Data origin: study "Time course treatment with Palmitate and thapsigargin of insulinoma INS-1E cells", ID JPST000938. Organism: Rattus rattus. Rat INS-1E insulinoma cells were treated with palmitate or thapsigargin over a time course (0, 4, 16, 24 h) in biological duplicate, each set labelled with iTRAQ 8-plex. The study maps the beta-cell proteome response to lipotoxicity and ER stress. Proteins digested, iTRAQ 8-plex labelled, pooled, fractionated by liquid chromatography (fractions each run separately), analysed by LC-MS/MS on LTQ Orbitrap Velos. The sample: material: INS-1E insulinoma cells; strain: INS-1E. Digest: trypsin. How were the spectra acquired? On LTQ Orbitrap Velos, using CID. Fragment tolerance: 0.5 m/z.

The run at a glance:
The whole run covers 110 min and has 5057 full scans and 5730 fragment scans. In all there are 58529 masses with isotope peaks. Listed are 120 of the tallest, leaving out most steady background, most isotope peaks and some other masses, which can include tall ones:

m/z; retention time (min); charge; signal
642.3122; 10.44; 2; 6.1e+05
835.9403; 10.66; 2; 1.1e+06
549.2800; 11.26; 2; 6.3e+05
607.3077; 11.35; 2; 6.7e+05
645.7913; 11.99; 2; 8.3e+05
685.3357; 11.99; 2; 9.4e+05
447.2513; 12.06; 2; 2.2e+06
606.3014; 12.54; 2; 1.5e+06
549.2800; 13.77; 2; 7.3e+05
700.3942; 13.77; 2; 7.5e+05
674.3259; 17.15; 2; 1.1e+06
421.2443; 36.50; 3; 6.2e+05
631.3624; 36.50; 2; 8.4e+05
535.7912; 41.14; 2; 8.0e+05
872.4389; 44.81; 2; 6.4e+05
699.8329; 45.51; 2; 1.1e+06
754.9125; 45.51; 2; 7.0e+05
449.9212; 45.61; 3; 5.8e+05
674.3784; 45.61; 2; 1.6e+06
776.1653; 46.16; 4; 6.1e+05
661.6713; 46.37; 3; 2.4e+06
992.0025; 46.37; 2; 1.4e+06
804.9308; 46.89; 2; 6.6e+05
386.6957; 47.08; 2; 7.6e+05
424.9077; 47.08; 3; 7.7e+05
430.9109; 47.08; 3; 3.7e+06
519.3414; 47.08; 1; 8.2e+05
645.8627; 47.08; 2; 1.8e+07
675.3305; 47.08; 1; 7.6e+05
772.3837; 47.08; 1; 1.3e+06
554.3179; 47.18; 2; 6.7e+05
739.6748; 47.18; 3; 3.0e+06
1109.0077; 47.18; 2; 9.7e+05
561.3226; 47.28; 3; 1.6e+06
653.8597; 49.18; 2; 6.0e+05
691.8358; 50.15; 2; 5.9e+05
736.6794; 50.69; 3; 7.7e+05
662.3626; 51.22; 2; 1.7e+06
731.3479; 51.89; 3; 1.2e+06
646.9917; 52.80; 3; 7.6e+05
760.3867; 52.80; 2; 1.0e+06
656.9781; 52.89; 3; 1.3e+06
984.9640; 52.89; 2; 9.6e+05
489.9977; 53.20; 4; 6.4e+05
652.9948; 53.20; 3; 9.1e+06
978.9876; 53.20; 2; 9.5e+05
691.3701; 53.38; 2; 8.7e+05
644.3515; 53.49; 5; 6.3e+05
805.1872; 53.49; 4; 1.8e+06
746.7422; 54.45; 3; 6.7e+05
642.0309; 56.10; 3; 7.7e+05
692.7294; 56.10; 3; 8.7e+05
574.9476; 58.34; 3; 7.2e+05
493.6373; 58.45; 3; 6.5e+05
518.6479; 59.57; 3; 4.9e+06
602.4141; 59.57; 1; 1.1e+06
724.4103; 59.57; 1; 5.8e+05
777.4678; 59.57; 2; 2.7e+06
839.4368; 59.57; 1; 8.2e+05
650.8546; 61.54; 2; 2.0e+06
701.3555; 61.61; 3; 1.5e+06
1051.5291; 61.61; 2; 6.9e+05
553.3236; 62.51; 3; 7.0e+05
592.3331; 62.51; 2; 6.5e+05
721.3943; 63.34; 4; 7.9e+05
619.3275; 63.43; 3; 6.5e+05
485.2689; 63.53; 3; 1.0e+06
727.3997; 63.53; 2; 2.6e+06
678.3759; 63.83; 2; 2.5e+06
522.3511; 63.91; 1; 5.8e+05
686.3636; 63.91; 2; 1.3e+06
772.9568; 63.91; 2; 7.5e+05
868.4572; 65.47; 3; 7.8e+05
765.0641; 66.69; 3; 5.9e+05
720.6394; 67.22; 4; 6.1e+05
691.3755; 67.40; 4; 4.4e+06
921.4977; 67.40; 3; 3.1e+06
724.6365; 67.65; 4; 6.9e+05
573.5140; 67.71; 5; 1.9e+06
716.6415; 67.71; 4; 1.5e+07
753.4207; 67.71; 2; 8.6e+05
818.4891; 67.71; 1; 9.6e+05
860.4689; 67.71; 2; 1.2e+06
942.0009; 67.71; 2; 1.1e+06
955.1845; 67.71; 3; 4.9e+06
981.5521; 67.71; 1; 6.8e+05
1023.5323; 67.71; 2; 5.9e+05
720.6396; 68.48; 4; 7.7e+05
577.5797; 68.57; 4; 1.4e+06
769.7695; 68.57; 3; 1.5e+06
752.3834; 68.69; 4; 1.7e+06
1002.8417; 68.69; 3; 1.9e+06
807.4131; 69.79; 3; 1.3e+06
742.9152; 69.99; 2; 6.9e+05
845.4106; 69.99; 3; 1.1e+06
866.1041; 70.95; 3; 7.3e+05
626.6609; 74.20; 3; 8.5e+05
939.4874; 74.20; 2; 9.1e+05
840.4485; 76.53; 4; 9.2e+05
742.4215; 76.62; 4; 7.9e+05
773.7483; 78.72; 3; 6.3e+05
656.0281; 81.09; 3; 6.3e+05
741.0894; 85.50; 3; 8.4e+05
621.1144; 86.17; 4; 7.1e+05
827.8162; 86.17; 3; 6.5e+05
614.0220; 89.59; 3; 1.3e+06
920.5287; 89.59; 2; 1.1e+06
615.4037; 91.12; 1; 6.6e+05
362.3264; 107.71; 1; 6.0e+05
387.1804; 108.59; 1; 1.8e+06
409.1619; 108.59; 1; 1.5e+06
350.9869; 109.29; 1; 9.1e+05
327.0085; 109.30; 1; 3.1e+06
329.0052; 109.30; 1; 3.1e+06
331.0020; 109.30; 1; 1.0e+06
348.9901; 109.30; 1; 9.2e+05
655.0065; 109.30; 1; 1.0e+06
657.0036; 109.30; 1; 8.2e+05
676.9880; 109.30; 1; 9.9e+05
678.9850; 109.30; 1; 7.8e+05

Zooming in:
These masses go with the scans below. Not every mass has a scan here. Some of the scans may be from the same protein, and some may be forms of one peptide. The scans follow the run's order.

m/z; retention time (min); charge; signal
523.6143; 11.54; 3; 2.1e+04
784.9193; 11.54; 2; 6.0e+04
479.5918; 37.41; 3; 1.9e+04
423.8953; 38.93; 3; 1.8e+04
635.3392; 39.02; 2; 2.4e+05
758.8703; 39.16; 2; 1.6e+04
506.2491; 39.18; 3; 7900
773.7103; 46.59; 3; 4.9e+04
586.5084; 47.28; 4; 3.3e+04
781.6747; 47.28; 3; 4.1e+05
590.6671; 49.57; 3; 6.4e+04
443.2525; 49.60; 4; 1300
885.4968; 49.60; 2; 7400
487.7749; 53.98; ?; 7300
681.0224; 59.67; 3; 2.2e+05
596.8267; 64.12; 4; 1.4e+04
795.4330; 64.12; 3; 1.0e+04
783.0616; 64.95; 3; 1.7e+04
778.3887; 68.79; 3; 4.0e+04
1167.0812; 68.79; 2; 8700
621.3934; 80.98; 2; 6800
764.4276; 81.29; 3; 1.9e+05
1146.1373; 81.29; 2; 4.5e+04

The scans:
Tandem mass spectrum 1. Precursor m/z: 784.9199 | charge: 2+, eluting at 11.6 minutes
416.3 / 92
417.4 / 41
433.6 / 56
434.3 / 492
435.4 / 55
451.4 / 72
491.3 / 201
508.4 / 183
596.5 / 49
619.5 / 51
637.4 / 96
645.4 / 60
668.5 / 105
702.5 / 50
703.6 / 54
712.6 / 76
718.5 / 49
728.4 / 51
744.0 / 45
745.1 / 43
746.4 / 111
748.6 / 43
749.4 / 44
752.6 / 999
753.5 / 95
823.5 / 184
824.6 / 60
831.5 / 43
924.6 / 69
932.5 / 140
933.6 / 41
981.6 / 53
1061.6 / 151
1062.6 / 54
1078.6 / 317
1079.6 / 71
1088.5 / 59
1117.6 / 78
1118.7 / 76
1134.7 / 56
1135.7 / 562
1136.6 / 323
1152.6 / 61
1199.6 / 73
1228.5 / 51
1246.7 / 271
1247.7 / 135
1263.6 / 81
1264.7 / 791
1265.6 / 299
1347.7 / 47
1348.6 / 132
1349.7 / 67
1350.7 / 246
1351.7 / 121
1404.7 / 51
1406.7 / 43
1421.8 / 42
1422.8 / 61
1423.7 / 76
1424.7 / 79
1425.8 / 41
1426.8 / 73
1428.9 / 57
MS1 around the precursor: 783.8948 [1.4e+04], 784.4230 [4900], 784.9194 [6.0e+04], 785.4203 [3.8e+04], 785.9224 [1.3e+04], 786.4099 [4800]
Ion assignments: y1 451.4, y2 508.4, y3 637.4, y5 823.5, y6 924.6, y7 981.6, y8 1078.6, y9 1135.7, b1 434.3, b2 491.3, b4 645.4, b5 746.4, b7 932.5, b8 1061.6, y4-NH3 749.4, y9-H2O 1117.6, b5-H2O 728.4, a5 718.5, b1 iso1 435.4, y5 iso1 824.6, b7 iso1 933.6, b8 iso1 1062.6, y8 iso1 1079.6, y9 iso1 1136.6
Assignment: [+304.2054]-EGPGTGEEGK[+304.2054] (0.99)
Source protein: Exocyst complex component 8 (Exoc8, O54924, Rattus norvegicus)

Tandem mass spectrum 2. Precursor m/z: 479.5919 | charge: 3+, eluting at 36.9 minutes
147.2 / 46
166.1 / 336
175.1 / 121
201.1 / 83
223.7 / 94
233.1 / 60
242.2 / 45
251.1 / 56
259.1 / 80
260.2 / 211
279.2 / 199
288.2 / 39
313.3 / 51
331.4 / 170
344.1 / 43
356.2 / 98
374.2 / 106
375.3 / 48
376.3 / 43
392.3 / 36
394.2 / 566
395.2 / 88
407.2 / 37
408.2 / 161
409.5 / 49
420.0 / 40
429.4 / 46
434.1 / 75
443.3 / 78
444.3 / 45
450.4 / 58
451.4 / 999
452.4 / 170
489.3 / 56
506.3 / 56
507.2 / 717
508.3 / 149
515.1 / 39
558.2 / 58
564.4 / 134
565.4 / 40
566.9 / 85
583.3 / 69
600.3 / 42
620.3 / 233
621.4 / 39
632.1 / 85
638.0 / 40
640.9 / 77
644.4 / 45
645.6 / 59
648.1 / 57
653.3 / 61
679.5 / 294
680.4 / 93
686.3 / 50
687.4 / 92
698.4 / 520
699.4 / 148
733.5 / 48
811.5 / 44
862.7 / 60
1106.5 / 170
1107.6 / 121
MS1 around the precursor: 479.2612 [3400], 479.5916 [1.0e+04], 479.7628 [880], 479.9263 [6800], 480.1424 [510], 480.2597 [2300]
Ion assignments: y1 175.1, y2++ 166.1, y3++ 223.7, y4++ 288.2, b1 392.3, b2 507.2, b3 620.3, b4 733.5, b7 1106.5, b8++ 632.1, y4-H2O++ 279.2, y5-H2O 686.3, b2-H2O 489.3, b2 iso1 508.3, b3 iso1 621.4, b7 iso1 1107.6
Assignment: [+304.2054]-SDLLEEDRR (0.99)
Source protein: RAB24, member RAS oncogene family (Rab24, A0A096MKB0, Rattus norvegicus)

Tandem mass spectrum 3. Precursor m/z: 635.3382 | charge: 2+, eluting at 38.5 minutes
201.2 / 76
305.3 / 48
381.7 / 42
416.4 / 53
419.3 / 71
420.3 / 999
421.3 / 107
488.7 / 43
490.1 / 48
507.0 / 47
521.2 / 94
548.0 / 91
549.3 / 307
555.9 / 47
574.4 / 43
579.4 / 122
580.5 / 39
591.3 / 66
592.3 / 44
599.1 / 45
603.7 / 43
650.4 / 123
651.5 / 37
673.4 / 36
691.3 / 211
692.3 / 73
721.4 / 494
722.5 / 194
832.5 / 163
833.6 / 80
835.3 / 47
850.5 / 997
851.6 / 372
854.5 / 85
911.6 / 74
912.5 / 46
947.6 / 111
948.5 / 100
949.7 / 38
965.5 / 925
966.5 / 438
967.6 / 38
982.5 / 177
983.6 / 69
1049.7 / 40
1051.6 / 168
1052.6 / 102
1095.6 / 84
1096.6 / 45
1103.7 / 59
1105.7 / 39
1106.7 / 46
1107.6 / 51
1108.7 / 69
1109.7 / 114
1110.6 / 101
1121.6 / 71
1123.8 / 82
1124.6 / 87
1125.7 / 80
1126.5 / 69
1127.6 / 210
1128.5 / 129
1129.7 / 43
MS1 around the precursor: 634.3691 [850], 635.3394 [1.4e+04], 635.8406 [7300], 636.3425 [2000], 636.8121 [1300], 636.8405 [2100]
Ion assignments: y4 416.4, y5 579.4, y6 650.4, y7 721.4, y8 850.5, b1 420.3, b2 549.3, b4 691.3, b5 854.5, b6 911.6, b7 982.5, b8 1095.6, y8-H2O 832.5, b4-H2O 673.4, a2 521.2, b1 iso1 421.3, y5 iso1 580.5, y6 iso1 651.5, b4 iso1 692.3, y7 iso1 722.5, y8-H2O iso1 833.6, y8 iso1 851.6, b6 iso1 912.5, b7 iso1 983.6, b8 iso1 1096.6
Assignment: [+304.2054]-DEAAYGALR (0.99)
Source protein: Proteasome activator complex subunit 2 (Psme2, Q63798, Rattus norvegicus)

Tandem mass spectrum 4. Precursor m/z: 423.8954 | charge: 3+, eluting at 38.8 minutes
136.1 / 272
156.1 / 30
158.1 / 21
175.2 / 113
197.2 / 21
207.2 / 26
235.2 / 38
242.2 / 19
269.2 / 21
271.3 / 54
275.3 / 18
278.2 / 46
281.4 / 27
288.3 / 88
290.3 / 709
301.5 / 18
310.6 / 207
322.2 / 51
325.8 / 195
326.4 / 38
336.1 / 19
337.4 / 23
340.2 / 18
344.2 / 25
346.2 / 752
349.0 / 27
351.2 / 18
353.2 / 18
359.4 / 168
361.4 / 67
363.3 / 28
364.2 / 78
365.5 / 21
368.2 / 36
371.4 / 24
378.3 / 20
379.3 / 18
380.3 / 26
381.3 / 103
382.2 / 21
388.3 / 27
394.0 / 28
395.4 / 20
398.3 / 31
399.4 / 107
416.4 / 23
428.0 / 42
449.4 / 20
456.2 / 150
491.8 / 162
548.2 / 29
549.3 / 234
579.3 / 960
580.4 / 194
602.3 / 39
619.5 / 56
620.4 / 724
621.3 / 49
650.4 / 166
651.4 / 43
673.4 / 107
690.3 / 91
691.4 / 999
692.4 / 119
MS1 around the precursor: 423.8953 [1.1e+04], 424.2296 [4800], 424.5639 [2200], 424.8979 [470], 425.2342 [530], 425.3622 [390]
Same neutral mass as scan 3, in a different charge state and at about the same time. Recurring here: that scan's b2, b4, y4, y5 and y6.
Ion assignments: y1 175.2, y2 288.3, y3 359.4, y4 416.4, y5 579.3, y5++ 290.3, y6 650.4, y6++ 325.8, y7++ 361.4, b2 549.3, b3 620.4, b4 691.4, b4++ 346.2, b6++ 456.2, b7++ 491.8, y1-NH3 158.1, b3-H2O 602.3, b4-H2O 673.4, imm. Y 136.1, y5 iso1 580.4, b3 iso1 621.3, y6 iso1 651.4, b4 iso1 692.4
Assignment: [+304.2054]-DEAAYGALR (0.99)
Source protein: Proteasome activator complex subunit 2 (Psme2, Q63798, Rattus norvegicus)

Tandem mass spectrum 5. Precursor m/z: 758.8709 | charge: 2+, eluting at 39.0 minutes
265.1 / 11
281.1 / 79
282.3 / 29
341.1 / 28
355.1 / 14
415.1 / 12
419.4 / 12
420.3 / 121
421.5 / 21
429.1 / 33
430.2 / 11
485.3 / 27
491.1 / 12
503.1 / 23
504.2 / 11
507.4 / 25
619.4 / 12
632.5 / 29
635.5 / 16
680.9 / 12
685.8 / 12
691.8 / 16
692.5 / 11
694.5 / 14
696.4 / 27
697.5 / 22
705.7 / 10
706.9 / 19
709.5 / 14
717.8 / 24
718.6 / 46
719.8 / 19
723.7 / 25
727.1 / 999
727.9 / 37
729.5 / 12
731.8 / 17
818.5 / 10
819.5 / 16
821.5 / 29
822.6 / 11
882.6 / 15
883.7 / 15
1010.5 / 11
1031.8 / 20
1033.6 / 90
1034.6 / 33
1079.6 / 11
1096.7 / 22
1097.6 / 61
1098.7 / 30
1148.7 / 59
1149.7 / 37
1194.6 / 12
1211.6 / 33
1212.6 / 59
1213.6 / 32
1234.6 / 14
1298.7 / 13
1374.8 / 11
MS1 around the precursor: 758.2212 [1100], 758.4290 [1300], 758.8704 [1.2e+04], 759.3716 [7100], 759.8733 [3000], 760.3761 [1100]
Ion assignments: y5 696.4, y9 1097.6, b1 420.3, b2 507.4, b5 821.5, b8-H2O 1211.6, b8-NH3 1212.6, b1 iso1 421.5, b5 iso1 822.6, y9 iso1 1098.7, b8-NH3 iso1 1213.6
Assignment: [+304.2054]-DSQGENM[+15.9949]FLR (0.90)
Source protein: Nuclear pore complex protein Nup93 (Nup93, Q66HC5, Rattus norvegicus)

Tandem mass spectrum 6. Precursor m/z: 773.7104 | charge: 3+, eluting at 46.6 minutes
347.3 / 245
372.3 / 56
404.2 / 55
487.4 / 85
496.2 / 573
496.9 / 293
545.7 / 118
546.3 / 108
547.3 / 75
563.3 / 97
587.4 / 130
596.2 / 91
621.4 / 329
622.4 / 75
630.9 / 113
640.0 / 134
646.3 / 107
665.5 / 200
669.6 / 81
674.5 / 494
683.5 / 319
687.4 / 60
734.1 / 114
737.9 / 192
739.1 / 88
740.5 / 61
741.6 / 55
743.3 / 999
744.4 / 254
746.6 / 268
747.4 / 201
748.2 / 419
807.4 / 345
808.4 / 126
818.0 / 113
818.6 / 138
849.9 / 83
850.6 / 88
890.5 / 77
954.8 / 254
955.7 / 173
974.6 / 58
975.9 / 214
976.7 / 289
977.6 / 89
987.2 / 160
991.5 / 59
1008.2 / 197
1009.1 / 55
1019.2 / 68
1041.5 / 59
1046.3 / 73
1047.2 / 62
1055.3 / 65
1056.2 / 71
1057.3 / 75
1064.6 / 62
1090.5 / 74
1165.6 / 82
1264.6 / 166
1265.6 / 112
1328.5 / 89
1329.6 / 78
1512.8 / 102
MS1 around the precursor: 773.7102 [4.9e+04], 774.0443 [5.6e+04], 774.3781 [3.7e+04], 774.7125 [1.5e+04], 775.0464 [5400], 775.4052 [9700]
Ion assignments: y3 347.3, y5 563.3, y7 807.4, y7++ 404.2, y9 1041.5, y12 1328.5, y15++ 849.9, b3 621.4, b6 991.5, b6++ 496.2, b7 1090.5, b8++ 596.2, b9++ 640.0, b10++ 683.5, b11 1512.8, b15++ 987.2, b6-NH3 974.6, b9-H2O++ 630.9, b10-H2O++ 674.5, b11-H2O++ 748.2, b3 iso1 622.4, y7 iso1 808.4, y12 iso1 1329.6
Assignment: [+304.2054]-SNDRVDVTSSFPM[+15.9949]TDTAR (0.99)
Source protein: Leucine rich repeats and calponin homology domain containing 3 (Lrch3, D3ZWD1, Rattus norvegicus)

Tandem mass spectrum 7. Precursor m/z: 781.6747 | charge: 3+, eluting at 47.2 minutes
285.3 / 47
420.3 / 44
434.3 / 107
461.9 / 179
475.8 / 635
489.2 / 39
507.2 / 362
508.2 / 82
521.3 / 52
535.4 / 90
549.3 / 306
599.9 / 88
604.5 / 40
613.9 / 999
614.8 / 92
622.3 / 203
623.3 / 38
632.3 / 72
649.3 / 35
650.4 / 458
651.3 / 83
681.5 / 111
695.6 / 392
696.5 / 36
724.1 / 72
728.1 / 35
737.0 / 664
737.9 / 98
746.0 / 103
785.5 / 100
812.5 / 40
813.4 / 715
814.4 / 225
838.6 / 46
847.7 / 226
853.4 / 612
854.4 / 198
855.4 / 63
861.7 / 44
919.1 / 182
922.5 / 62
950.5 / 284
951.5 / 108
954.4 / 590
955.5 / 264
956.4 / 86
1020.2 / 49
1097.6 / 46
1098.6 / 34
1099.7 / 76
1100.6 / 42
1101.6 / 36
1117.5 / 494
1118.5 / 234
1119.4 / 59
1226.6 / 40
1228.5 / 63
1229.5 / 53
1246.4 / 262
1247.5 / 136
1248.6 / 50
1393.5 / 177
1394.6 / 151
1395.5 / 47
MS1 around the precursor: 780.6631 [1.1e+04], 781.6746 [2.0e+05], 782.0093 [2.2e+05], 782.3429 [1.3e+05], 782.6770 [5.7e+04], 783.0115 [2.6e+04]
Ion assignments: y4 420.3, y5 507.2, y6 622.3, y8 853.4, y9 954.4, y10 1117.5, y11 1246.4, y12 1393.5, y14++ 847.7, b1 434.3, b2 521.3, b3 650.4, b4 813.4, b5 950.5, b5++ 475.8, b6 1097.6, b6++ 549.3, b7 1226.6, b7++ 613.9, b8++ 695.6, b9++ 746.0, b12++ 919.1, y5-H2O 489.2, y11-H2O 1228.5, b3-H2O 632.3, b9-H2O++ 737.0, a4 785.5, a5 922.5, y5 iso1 508.2, y6 iso1 623.3, b3 iso1 651.3, b4 iso1 814.4, y8 iso1 854.4, b5 iso1 951.5, b6 iso1 1098.6, y10 iso1 1118.5, y11 iso1 1247.5, y12 iso1 1394.6
Assignment: [+304.2054]-ESEYHFEYTAC[+57.0215]DSTGSR (0.99)
Source protein: Endosome-lysosome associated apoptosis and autophagy regulator 1 (Elapor1, F1MAB2, Rattus norvegicus)

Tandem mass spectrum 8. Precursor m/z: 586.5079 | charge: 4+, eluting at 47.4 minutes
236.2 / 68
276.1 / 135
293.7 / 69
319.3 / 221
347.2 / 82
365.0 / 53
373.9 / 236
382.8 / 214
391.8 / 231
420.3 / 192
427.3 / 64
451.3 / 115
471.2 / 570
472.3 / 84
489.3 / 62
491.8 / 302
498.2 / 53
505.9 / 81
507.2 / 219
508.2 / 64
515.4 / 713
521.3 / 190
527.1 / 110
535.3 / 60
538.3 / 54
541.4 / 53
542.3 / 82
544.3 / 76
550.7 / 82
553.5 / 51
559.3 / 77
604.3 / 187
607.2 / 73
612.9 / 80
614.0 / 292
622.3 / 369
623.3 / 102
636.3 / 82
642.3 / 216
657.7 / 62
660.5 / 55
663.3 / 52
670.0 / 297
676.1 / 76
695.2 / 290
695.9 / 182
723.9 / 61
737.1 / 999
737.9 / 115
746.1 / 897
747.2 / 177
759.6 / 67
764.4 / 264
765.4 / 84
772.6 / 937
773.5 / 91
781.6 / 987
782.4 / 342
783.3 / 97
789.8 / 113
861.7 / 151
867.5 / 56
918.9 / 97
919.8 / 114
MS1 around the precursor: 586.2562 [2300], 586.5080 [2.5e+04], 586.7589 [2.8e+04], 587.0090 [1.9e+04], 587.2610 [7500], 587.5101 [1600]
The same neutral mass as scan 7, in a different charge state and at about the same time. Shared peaks include scan 7's b2, b7++, b8++, b9++, b12++, y4, y5 and y6.
Ion assignments: y3 319.3, y4 420.3, y5 507.2, y6 622.3, y7++ 391.8, y8++ 427.3, y10++ 559.3, b2 521.3, b7++ 614.0, b8++ 695.2, b9++ 746.1, b10++ 781.6, b11++ 861.7, b12++ 918.9, y5-H2O 489.3, y6-H2O 604.3, y7-H2O 764.4, b9-H2O++ 737.1, b10-H2O++ 772.6, y5 iso1 508.2, y6 iso1 623.3, y7-H2O iso1 765.4
Assignment: [+304.2054]-ESEYHFEYTAC[+57.0215]DSTGSR (0.99)
Source protein: Endosome-lysosome associated apoptosis and autophagy regulator 1 (Elapor1, F1MAB2, Rattus norvegicus)

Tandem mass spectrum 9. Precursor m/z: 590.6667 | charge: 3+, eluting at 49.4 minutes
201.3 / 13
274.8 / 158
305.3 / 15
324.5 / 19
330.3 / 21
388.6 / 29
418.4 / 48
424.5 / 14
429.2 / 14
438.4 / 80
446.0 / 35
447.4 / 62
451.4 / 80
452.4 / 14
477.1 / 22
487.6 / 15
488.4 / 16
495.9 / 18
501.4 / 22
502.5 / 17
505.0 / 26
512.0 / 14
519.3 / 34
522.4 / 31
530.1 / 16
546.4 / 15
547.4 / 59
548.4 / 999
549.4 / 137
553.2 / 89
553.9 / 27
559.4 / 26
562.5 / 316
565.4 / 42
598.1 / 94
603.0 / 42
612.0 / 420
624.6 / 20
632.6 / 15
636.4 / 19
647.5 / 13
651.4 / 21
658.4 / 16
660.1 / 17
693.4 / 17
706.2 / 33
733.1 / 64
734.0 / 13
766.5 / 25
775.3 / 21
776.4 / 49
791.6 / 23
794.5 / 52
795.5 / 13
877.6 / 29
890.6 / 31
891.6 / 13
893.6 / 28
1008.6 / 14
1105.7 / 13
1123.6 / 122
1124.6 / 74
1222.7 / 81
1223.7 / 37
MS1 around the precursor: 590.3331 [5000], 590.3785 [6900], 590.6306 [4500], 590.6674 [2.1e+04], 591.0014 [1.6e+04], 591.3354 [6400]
Ion assignments: y1 451.4, y2 548.4, y2++ 274.8, y5 877.6, b1 418.4, b2 565.4, b5 794.5, b6 893.6, b6++ 447.4, b7 1008.6, b7++ 505.0, b8 1123.6, b8++ 562.5, b9 1222.7, b9++ 612.0, b2-H2O 547.4, b5-H2O 776.4, b6-H2O++ 438.4, b8-H2O++ 553.2, b9-H2O++ 603.0, b10-H2O++ 651.4, y1 iso1 452.4, y2 iso1 549.4, b5 iso1 795.5, b8 iso1 1124.6, b9 iso1 1223.7
Assignment: [+304.2054]-IM[+15.9949]AGTVDDVPK[+304.2054] (0.99)
Source protein: Malectin (Mlec, Q5FVQ4, Rattus norvegicus)

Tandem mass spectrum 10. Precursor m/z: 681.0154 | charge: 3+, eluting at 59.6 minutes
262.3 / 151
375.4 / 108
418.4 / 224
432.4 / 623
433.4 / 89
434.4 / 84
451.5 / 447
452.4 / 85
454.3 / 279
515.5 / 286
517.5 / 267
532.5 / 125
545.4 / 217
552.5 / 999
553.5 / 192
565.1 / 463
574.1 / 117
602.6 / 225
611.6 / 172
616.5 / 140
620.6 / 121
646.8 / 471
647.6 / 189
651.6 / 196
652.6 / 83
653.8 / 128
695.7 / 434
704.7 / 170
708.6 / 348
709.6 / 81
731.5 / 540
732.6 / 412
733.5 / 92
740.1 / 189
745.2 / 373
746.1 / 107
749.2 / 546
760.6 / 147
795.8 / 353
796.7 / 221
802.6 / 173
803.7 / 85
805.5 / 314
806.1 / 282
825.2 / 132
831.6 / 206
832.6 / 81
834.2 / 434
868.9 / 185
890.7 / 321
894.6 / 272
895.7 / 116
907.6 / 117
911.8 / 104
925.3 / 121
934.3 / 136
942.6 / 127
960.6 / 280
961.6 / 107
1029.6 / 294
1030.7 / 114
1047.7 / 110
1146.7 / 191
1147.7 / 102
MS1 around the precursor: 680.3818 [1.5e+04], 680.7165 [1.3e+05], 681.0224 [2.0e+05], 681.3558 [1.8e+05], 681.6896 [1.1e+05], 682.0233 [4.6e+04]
Ion assignments: none made
Assignment: not identified

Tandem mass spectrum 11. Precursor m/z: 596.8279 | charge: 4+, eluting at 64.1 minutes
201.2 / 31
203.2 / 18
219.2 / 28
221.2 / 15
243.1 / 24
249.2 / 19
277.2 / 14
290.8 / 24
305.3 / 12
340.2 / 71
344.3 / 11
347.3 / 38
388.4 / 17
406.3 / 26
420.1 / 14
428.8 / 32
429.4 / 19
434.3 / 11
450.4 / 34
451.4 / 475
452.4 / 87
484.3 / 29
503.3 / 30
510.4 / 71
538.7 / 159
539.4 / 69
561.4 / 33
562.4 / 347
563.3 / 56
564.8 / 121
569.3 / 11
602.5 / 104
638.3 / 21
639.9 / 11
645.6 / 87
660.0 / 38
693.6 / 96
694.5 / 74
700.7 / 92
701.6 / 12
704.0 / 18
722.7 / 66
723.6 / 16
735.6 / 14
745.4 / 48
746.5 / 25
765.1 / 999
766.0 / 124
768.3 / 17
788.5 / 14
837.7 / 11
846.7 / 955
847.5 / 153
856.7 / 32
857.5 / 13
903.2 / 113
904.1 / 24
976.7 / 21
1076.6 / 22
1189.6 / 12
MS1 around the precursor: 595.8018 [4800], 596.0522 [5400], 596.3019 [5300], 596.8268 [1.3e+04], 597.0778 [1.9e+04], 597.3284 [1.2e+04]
Ion assignments: y1 451.4, y2++ 290.8, y3 693.6, y3++ 347.3, y4 856.7, y4++ 428.8, b6++ 510.4, b7 1076.6, b7++ 538.7, b8 1189.6, b10++ 700.7, b11++ 765.1, b12++ 846.7, b13++ 903.2, y2-H2O 562.4, b4-NH3 745.4, y1 iso1 452.4, b4-NH3 iso1 746.5, y4 iso1 857.5
Assignment: [+304.2054]-GRDEEQGIPLEYLEK[+304.2054] (0.99)
Source protein: Deoxycytidine kinase (Dck, P48769, Rattus norvegicus)

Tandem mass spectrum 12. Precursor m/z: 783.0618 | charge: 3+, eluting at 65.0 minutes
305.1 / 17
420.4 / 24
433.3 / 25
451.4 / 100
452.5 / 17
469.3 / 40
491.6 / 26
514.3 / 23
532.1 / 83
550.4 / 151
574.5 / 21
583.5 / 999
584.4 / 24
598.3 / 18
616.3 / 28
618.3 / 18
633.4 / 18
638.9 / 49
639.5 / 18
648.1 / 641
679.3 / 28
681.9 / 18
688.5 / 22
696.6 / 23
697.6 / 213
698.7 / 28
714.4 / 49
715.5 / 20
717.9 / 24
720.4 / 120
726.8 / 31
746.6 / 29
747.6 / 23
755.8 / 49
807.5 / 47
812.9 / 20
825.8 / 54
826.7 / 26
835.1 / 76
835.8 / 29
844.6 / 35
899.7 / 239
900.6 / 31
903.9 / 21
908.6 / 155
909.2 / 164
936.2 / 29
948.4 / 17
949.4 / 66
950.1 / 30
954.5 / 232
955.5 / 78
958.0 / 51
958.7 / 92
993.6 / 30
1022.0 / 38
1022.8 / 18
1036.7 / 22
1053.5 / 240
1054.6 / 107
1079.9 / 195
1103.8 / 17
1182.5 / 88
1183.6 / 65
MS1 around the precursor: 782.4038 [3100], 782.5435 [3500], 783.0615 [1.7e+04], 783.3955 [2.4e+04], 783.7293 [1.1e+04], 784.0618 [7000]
Ion assignments: y1 451.4, y2 550.4, y5++ 491.6, y7++ 583.5, y8++ 648.1, y11++ 835.1, y12++ 908.6, y13++ 958.0, y15++ 1079.9, y15+++ 720.4, b2 305.1, b4 532.1, b5 679.3, b7 954.5, b8 1053.5, b9 1182.5, y3 or y9++ 697.6, b14++ or y12-H2O++ 899.7, y1 iso1 452.5, b7 iso1 955.5, b8 iso1 1054.6, b9 iso1 1183.6
Assignment: [+42.0106]-M[+15.9949]DQVM[+15.9949]QFVEPSRQFVK[+304.2054] (0.99)
Source protein: Protein transport protein Sec61 subunit gamma (Q6TXH8, Rattus norvegicus)

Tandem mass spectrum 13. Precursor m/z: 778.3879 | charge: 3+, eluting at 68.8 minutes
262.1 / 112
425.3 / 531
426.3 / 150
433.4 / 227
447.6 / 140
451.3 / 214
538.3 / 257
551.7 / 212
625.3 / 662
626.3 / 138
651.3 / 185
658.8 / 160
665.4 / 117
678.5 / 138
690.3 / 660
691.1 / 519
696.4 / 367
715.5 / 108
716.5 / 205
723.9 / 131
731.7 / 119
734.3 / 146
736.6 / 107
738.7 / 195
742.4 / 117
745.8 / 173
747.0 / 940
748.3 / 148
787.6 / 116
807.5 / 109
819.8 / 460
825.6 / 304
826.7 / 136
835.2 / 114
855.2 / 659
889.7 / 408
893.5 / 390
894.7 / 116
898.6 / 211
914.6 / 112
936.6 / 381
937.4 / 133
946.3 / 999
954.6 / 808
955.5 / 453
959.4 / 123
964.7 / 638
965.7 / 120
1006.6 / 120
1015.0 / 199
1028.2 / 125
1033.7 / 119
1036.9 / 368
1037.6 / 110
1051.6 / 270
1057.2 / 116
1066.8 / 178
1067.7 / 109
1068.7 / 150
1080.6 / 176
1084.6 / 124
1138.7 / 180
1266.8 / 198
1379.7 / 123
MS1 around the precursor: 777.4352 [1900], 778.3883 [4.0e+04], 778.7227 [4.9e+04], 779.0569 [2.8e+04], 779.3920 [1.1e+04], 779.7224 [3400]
Ion assignments: y2 262.1, y3 425.3, y4 538.3, y5 625.3, y6 696.4, y7 825.6, y8 954.6, b1 433.4, b2 651.3, b4 893.5, b5 964.7, b6 1051.6, b7 1138.7, b8 1266.8, b9 1379.7, b9++ 690.3, b11++ 819.8, b12++ 855.2, b13++ 898.6, b15++ 1036.9, y6-H2O 678.5, y7-H2O 807.5, b13-H2O++ 889.7, b14-H2O++ 946.3, a3 736.6, y3 iso1 426.3, y5 iso1 626.3, y7 iso1 826.7, y8 iso1 955.5, b5 iso1 965.7
Assignment: [+304.2054]-QW[+31.9898]LEASSQLEEASIYSR (0.90)
Source protein: Phosphatidylserine lipase ABHD16A (Abhd16a, Q6MG55, Rattus norvegicus)

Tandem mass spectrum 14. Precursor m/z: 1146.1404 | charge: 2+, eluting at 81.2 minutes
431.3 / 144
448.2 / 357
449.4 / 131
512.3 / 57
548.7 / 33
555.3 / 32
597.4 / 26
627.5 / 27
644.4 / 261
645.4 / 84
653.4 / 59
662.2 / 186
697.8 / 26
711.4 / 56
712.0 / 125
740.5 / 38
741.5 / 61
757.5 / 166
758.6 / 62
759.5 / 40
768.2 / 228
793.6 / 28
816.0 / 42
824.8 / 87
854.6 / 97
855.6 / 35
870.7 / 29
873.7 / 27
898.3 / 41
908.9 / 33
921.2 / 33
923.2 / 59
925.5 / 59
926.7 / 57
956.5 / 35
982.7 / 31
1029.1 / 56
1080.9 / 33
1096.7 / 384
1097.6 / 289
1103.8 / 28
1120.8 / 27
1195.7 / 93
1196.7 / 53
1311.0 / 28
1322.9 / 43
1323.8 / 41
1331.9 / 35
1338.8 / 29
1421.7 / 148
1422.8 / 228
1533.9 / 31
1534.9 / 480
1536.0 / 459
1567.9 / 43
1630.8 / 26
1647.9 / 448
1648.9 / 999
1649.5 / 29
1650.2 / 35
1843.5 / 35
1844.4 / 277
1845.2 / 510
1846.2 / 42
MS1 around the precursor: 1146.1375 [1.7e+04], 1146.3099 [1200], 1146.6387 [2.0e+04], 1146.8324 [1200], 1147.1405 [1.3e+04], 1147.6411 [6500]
Ion assignments: y4 448.2, y6 644.4, y7 757.5, y8 870.7, y11 1195.7, b2 555.3, b4 741.5, b5 854.6, b6 925.5, b7 982.7, b8 1096.7, b9++ 597.4, b10 1322.9, b10++ 662.2, b11 1421.7, b12 1534.9, b12++ 768.2, b13 1647.9, b13++ 824.8, y4-NH3 431.3, y6-NH3 627.5, y7-NH3 740.5, y15-NH3 1533.9, y16-NH3 1648.9, y4 iso1 449.4, y6 iso1 645.4, y7 iso1 758.6, b5 iso1 855.6, b8 iso1 1097.6, y11 iso1 1196.7, b10 iso1 1323.8, b12 iso1 1536.0
Assignment: [+304.2054]-HIADLAGNPEVILPVPAFN (0.99)
Source protein: Alpha-enolase (Eno1, P04764, Rattus norvegicus)

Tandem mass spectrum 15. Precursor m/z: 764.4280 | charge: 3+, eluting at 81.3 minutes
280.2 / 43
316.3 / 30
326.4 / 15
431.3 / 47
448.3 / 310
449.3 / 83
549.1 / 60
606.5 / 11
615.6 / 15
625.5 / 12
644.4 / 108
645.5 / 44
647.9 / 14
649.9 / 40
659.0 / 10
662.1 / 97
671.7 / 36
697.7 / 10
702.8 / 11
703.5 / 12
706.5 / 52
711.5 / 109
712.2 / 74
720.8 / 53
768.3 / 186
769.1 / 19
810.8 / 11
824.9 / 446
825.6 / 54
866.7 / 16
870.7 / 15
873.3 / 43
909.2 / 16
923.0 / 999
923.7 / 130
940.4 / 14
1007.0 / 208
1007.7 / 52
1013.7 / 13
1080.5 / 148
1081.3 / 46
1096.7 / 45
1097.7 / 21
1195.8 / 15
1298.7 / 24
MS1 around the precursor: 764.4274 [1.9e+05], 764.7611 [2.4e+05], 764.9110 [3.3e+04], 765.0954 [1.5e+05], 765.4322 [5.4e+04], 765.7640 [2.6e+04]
The same neutral mass as scan 14, at another charge and at about the same time. The peaks in common include scan 14's b8, b10++, b12++, b13++, y4, y6 and y11.
Ion assignments: y2 280.2, y4 448.3, y6 644.4, y11 1195.8, b8 1096.7, b8++ 549.1, b10++ 662.1, b11++ 711.5, b12++ 768.3, b13++ 824.9, b14++ 873.3, b15++ 923.0, b17++ 1007.0, b18++ 1080.5, y4-NH3 431.3, y4 iso1 449.3, y6 iso1 645.5, b8 iso1 1097.7
Assignment: [+304.2054]-HIADLAGNPEVILPVPAFN (0.99)
Source protein: Alpha-enolase (Eno1, P04764, Rattus norvegicus)

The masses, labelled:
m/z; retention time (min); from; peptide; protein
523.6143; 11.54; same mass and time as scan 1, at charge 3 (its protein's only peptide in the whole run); [+304.2054]-EGPGTGEEGK[+304.2054]; Exoc8 (rests on one peptide)
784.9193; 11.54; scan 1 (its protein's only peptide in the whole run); [+304.2054]-EGPGTGEEGK[+304.2054]; Exoc8 (rests on one peptide)
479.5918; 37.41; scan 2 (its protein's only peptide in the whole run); [+304.2054]-SDLLEEDRR; Rab24 (rests on one peptide)
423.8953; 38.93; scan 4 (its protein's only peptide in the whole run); [+304.2054]-DEAAYGALR; Psme2 (rests on one peptide)
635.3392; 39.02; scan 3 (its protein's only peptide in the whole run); [+304.2054]-DEAAYGALR; Psme2 (rests on one peptide)
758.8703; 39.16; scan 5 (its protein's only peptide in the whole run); [+304.2054]-DSQGENM[+15.9949]FLR; Nup93 (rests on one peptide)
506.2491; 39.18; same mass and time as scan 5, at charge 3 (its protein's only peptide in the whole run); [+304.2054]-DSQGENM[+15.9949]FLR; Nup93 (rests on one peptide)
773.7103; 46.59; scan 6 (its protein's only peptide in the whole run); [+304.2054]-SNDRVDVTSSFPM[+15.9949]TDTAR; Lrch3 (rests on one peptide)
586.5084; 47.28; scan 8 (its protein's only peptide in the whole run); [+304.2054]-ESEYHFEYTAC[+57.0215]DSTGSR; Elapor1 (rests on one peptide)
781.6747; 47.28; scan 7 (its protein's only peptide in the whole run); [+304.2054]-ESEYHFEYTAC[+57.0215]DSTGSR; Elapor1 (rests on one peptide)
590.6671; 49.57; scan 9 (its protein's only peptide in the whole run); [+304.2054]-IM[+15.9949]AGTVDDVPK[+304.2054]; Mlec (rests on one peptide)
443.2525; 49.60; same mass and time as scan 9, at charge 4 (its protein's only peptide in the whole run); [+304.2054]-IM[+15.9949]AGTVDDVPK[+304.2054]; Mlec (rests on one peptide)
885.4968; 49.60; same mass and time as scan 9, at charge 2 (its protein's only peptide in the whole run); [+304.2054]-IM[+15.9949]AGTVDDVPK[+304.2054]; Mlec (rests on one peptide)
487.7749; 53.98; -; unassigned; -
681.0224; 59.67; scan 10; unassigned; -
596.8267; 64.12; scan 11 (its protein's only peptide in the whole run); [+304.2054]-GRDEEQGIPLEYLEK[+304.2054]; Dck (rests on one peptide)
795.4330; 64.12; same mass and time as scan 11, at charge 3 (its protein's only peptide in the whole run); [+304.2054]-GRDEEQGIPLEYLEK[+304.2054]; Dck (rests on one peptide)
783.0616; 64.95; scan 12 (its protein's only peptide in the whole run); [+42.0106]-M[+15.9949]DQVM[+15.9949]QFVEPSRQFVK[+304.2054]; Protein transport protein Sec61 subunit gamma (Q6TXH8) (rests on one peptide)
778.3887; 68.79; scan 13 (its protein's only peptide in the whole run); [+304.2054]-QW[+31.9898]LEASSQLEEASIYSR; Abhd16a (rests on one peptide)
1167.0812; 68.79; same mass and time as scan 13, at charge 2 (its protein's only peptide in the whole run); [+304.2054]-QW[+31.9898]LEASSQLEEASIYSR; Abhd16a (rests on one peptide)
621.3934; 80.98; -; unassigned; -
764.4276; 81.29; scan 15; [+304.2054]-HIADLAGNPEVILPVPAFN; Eno1
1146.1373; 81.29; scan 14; [+304.2054]-HIADLAGNPEVILPVPAFN; Eno1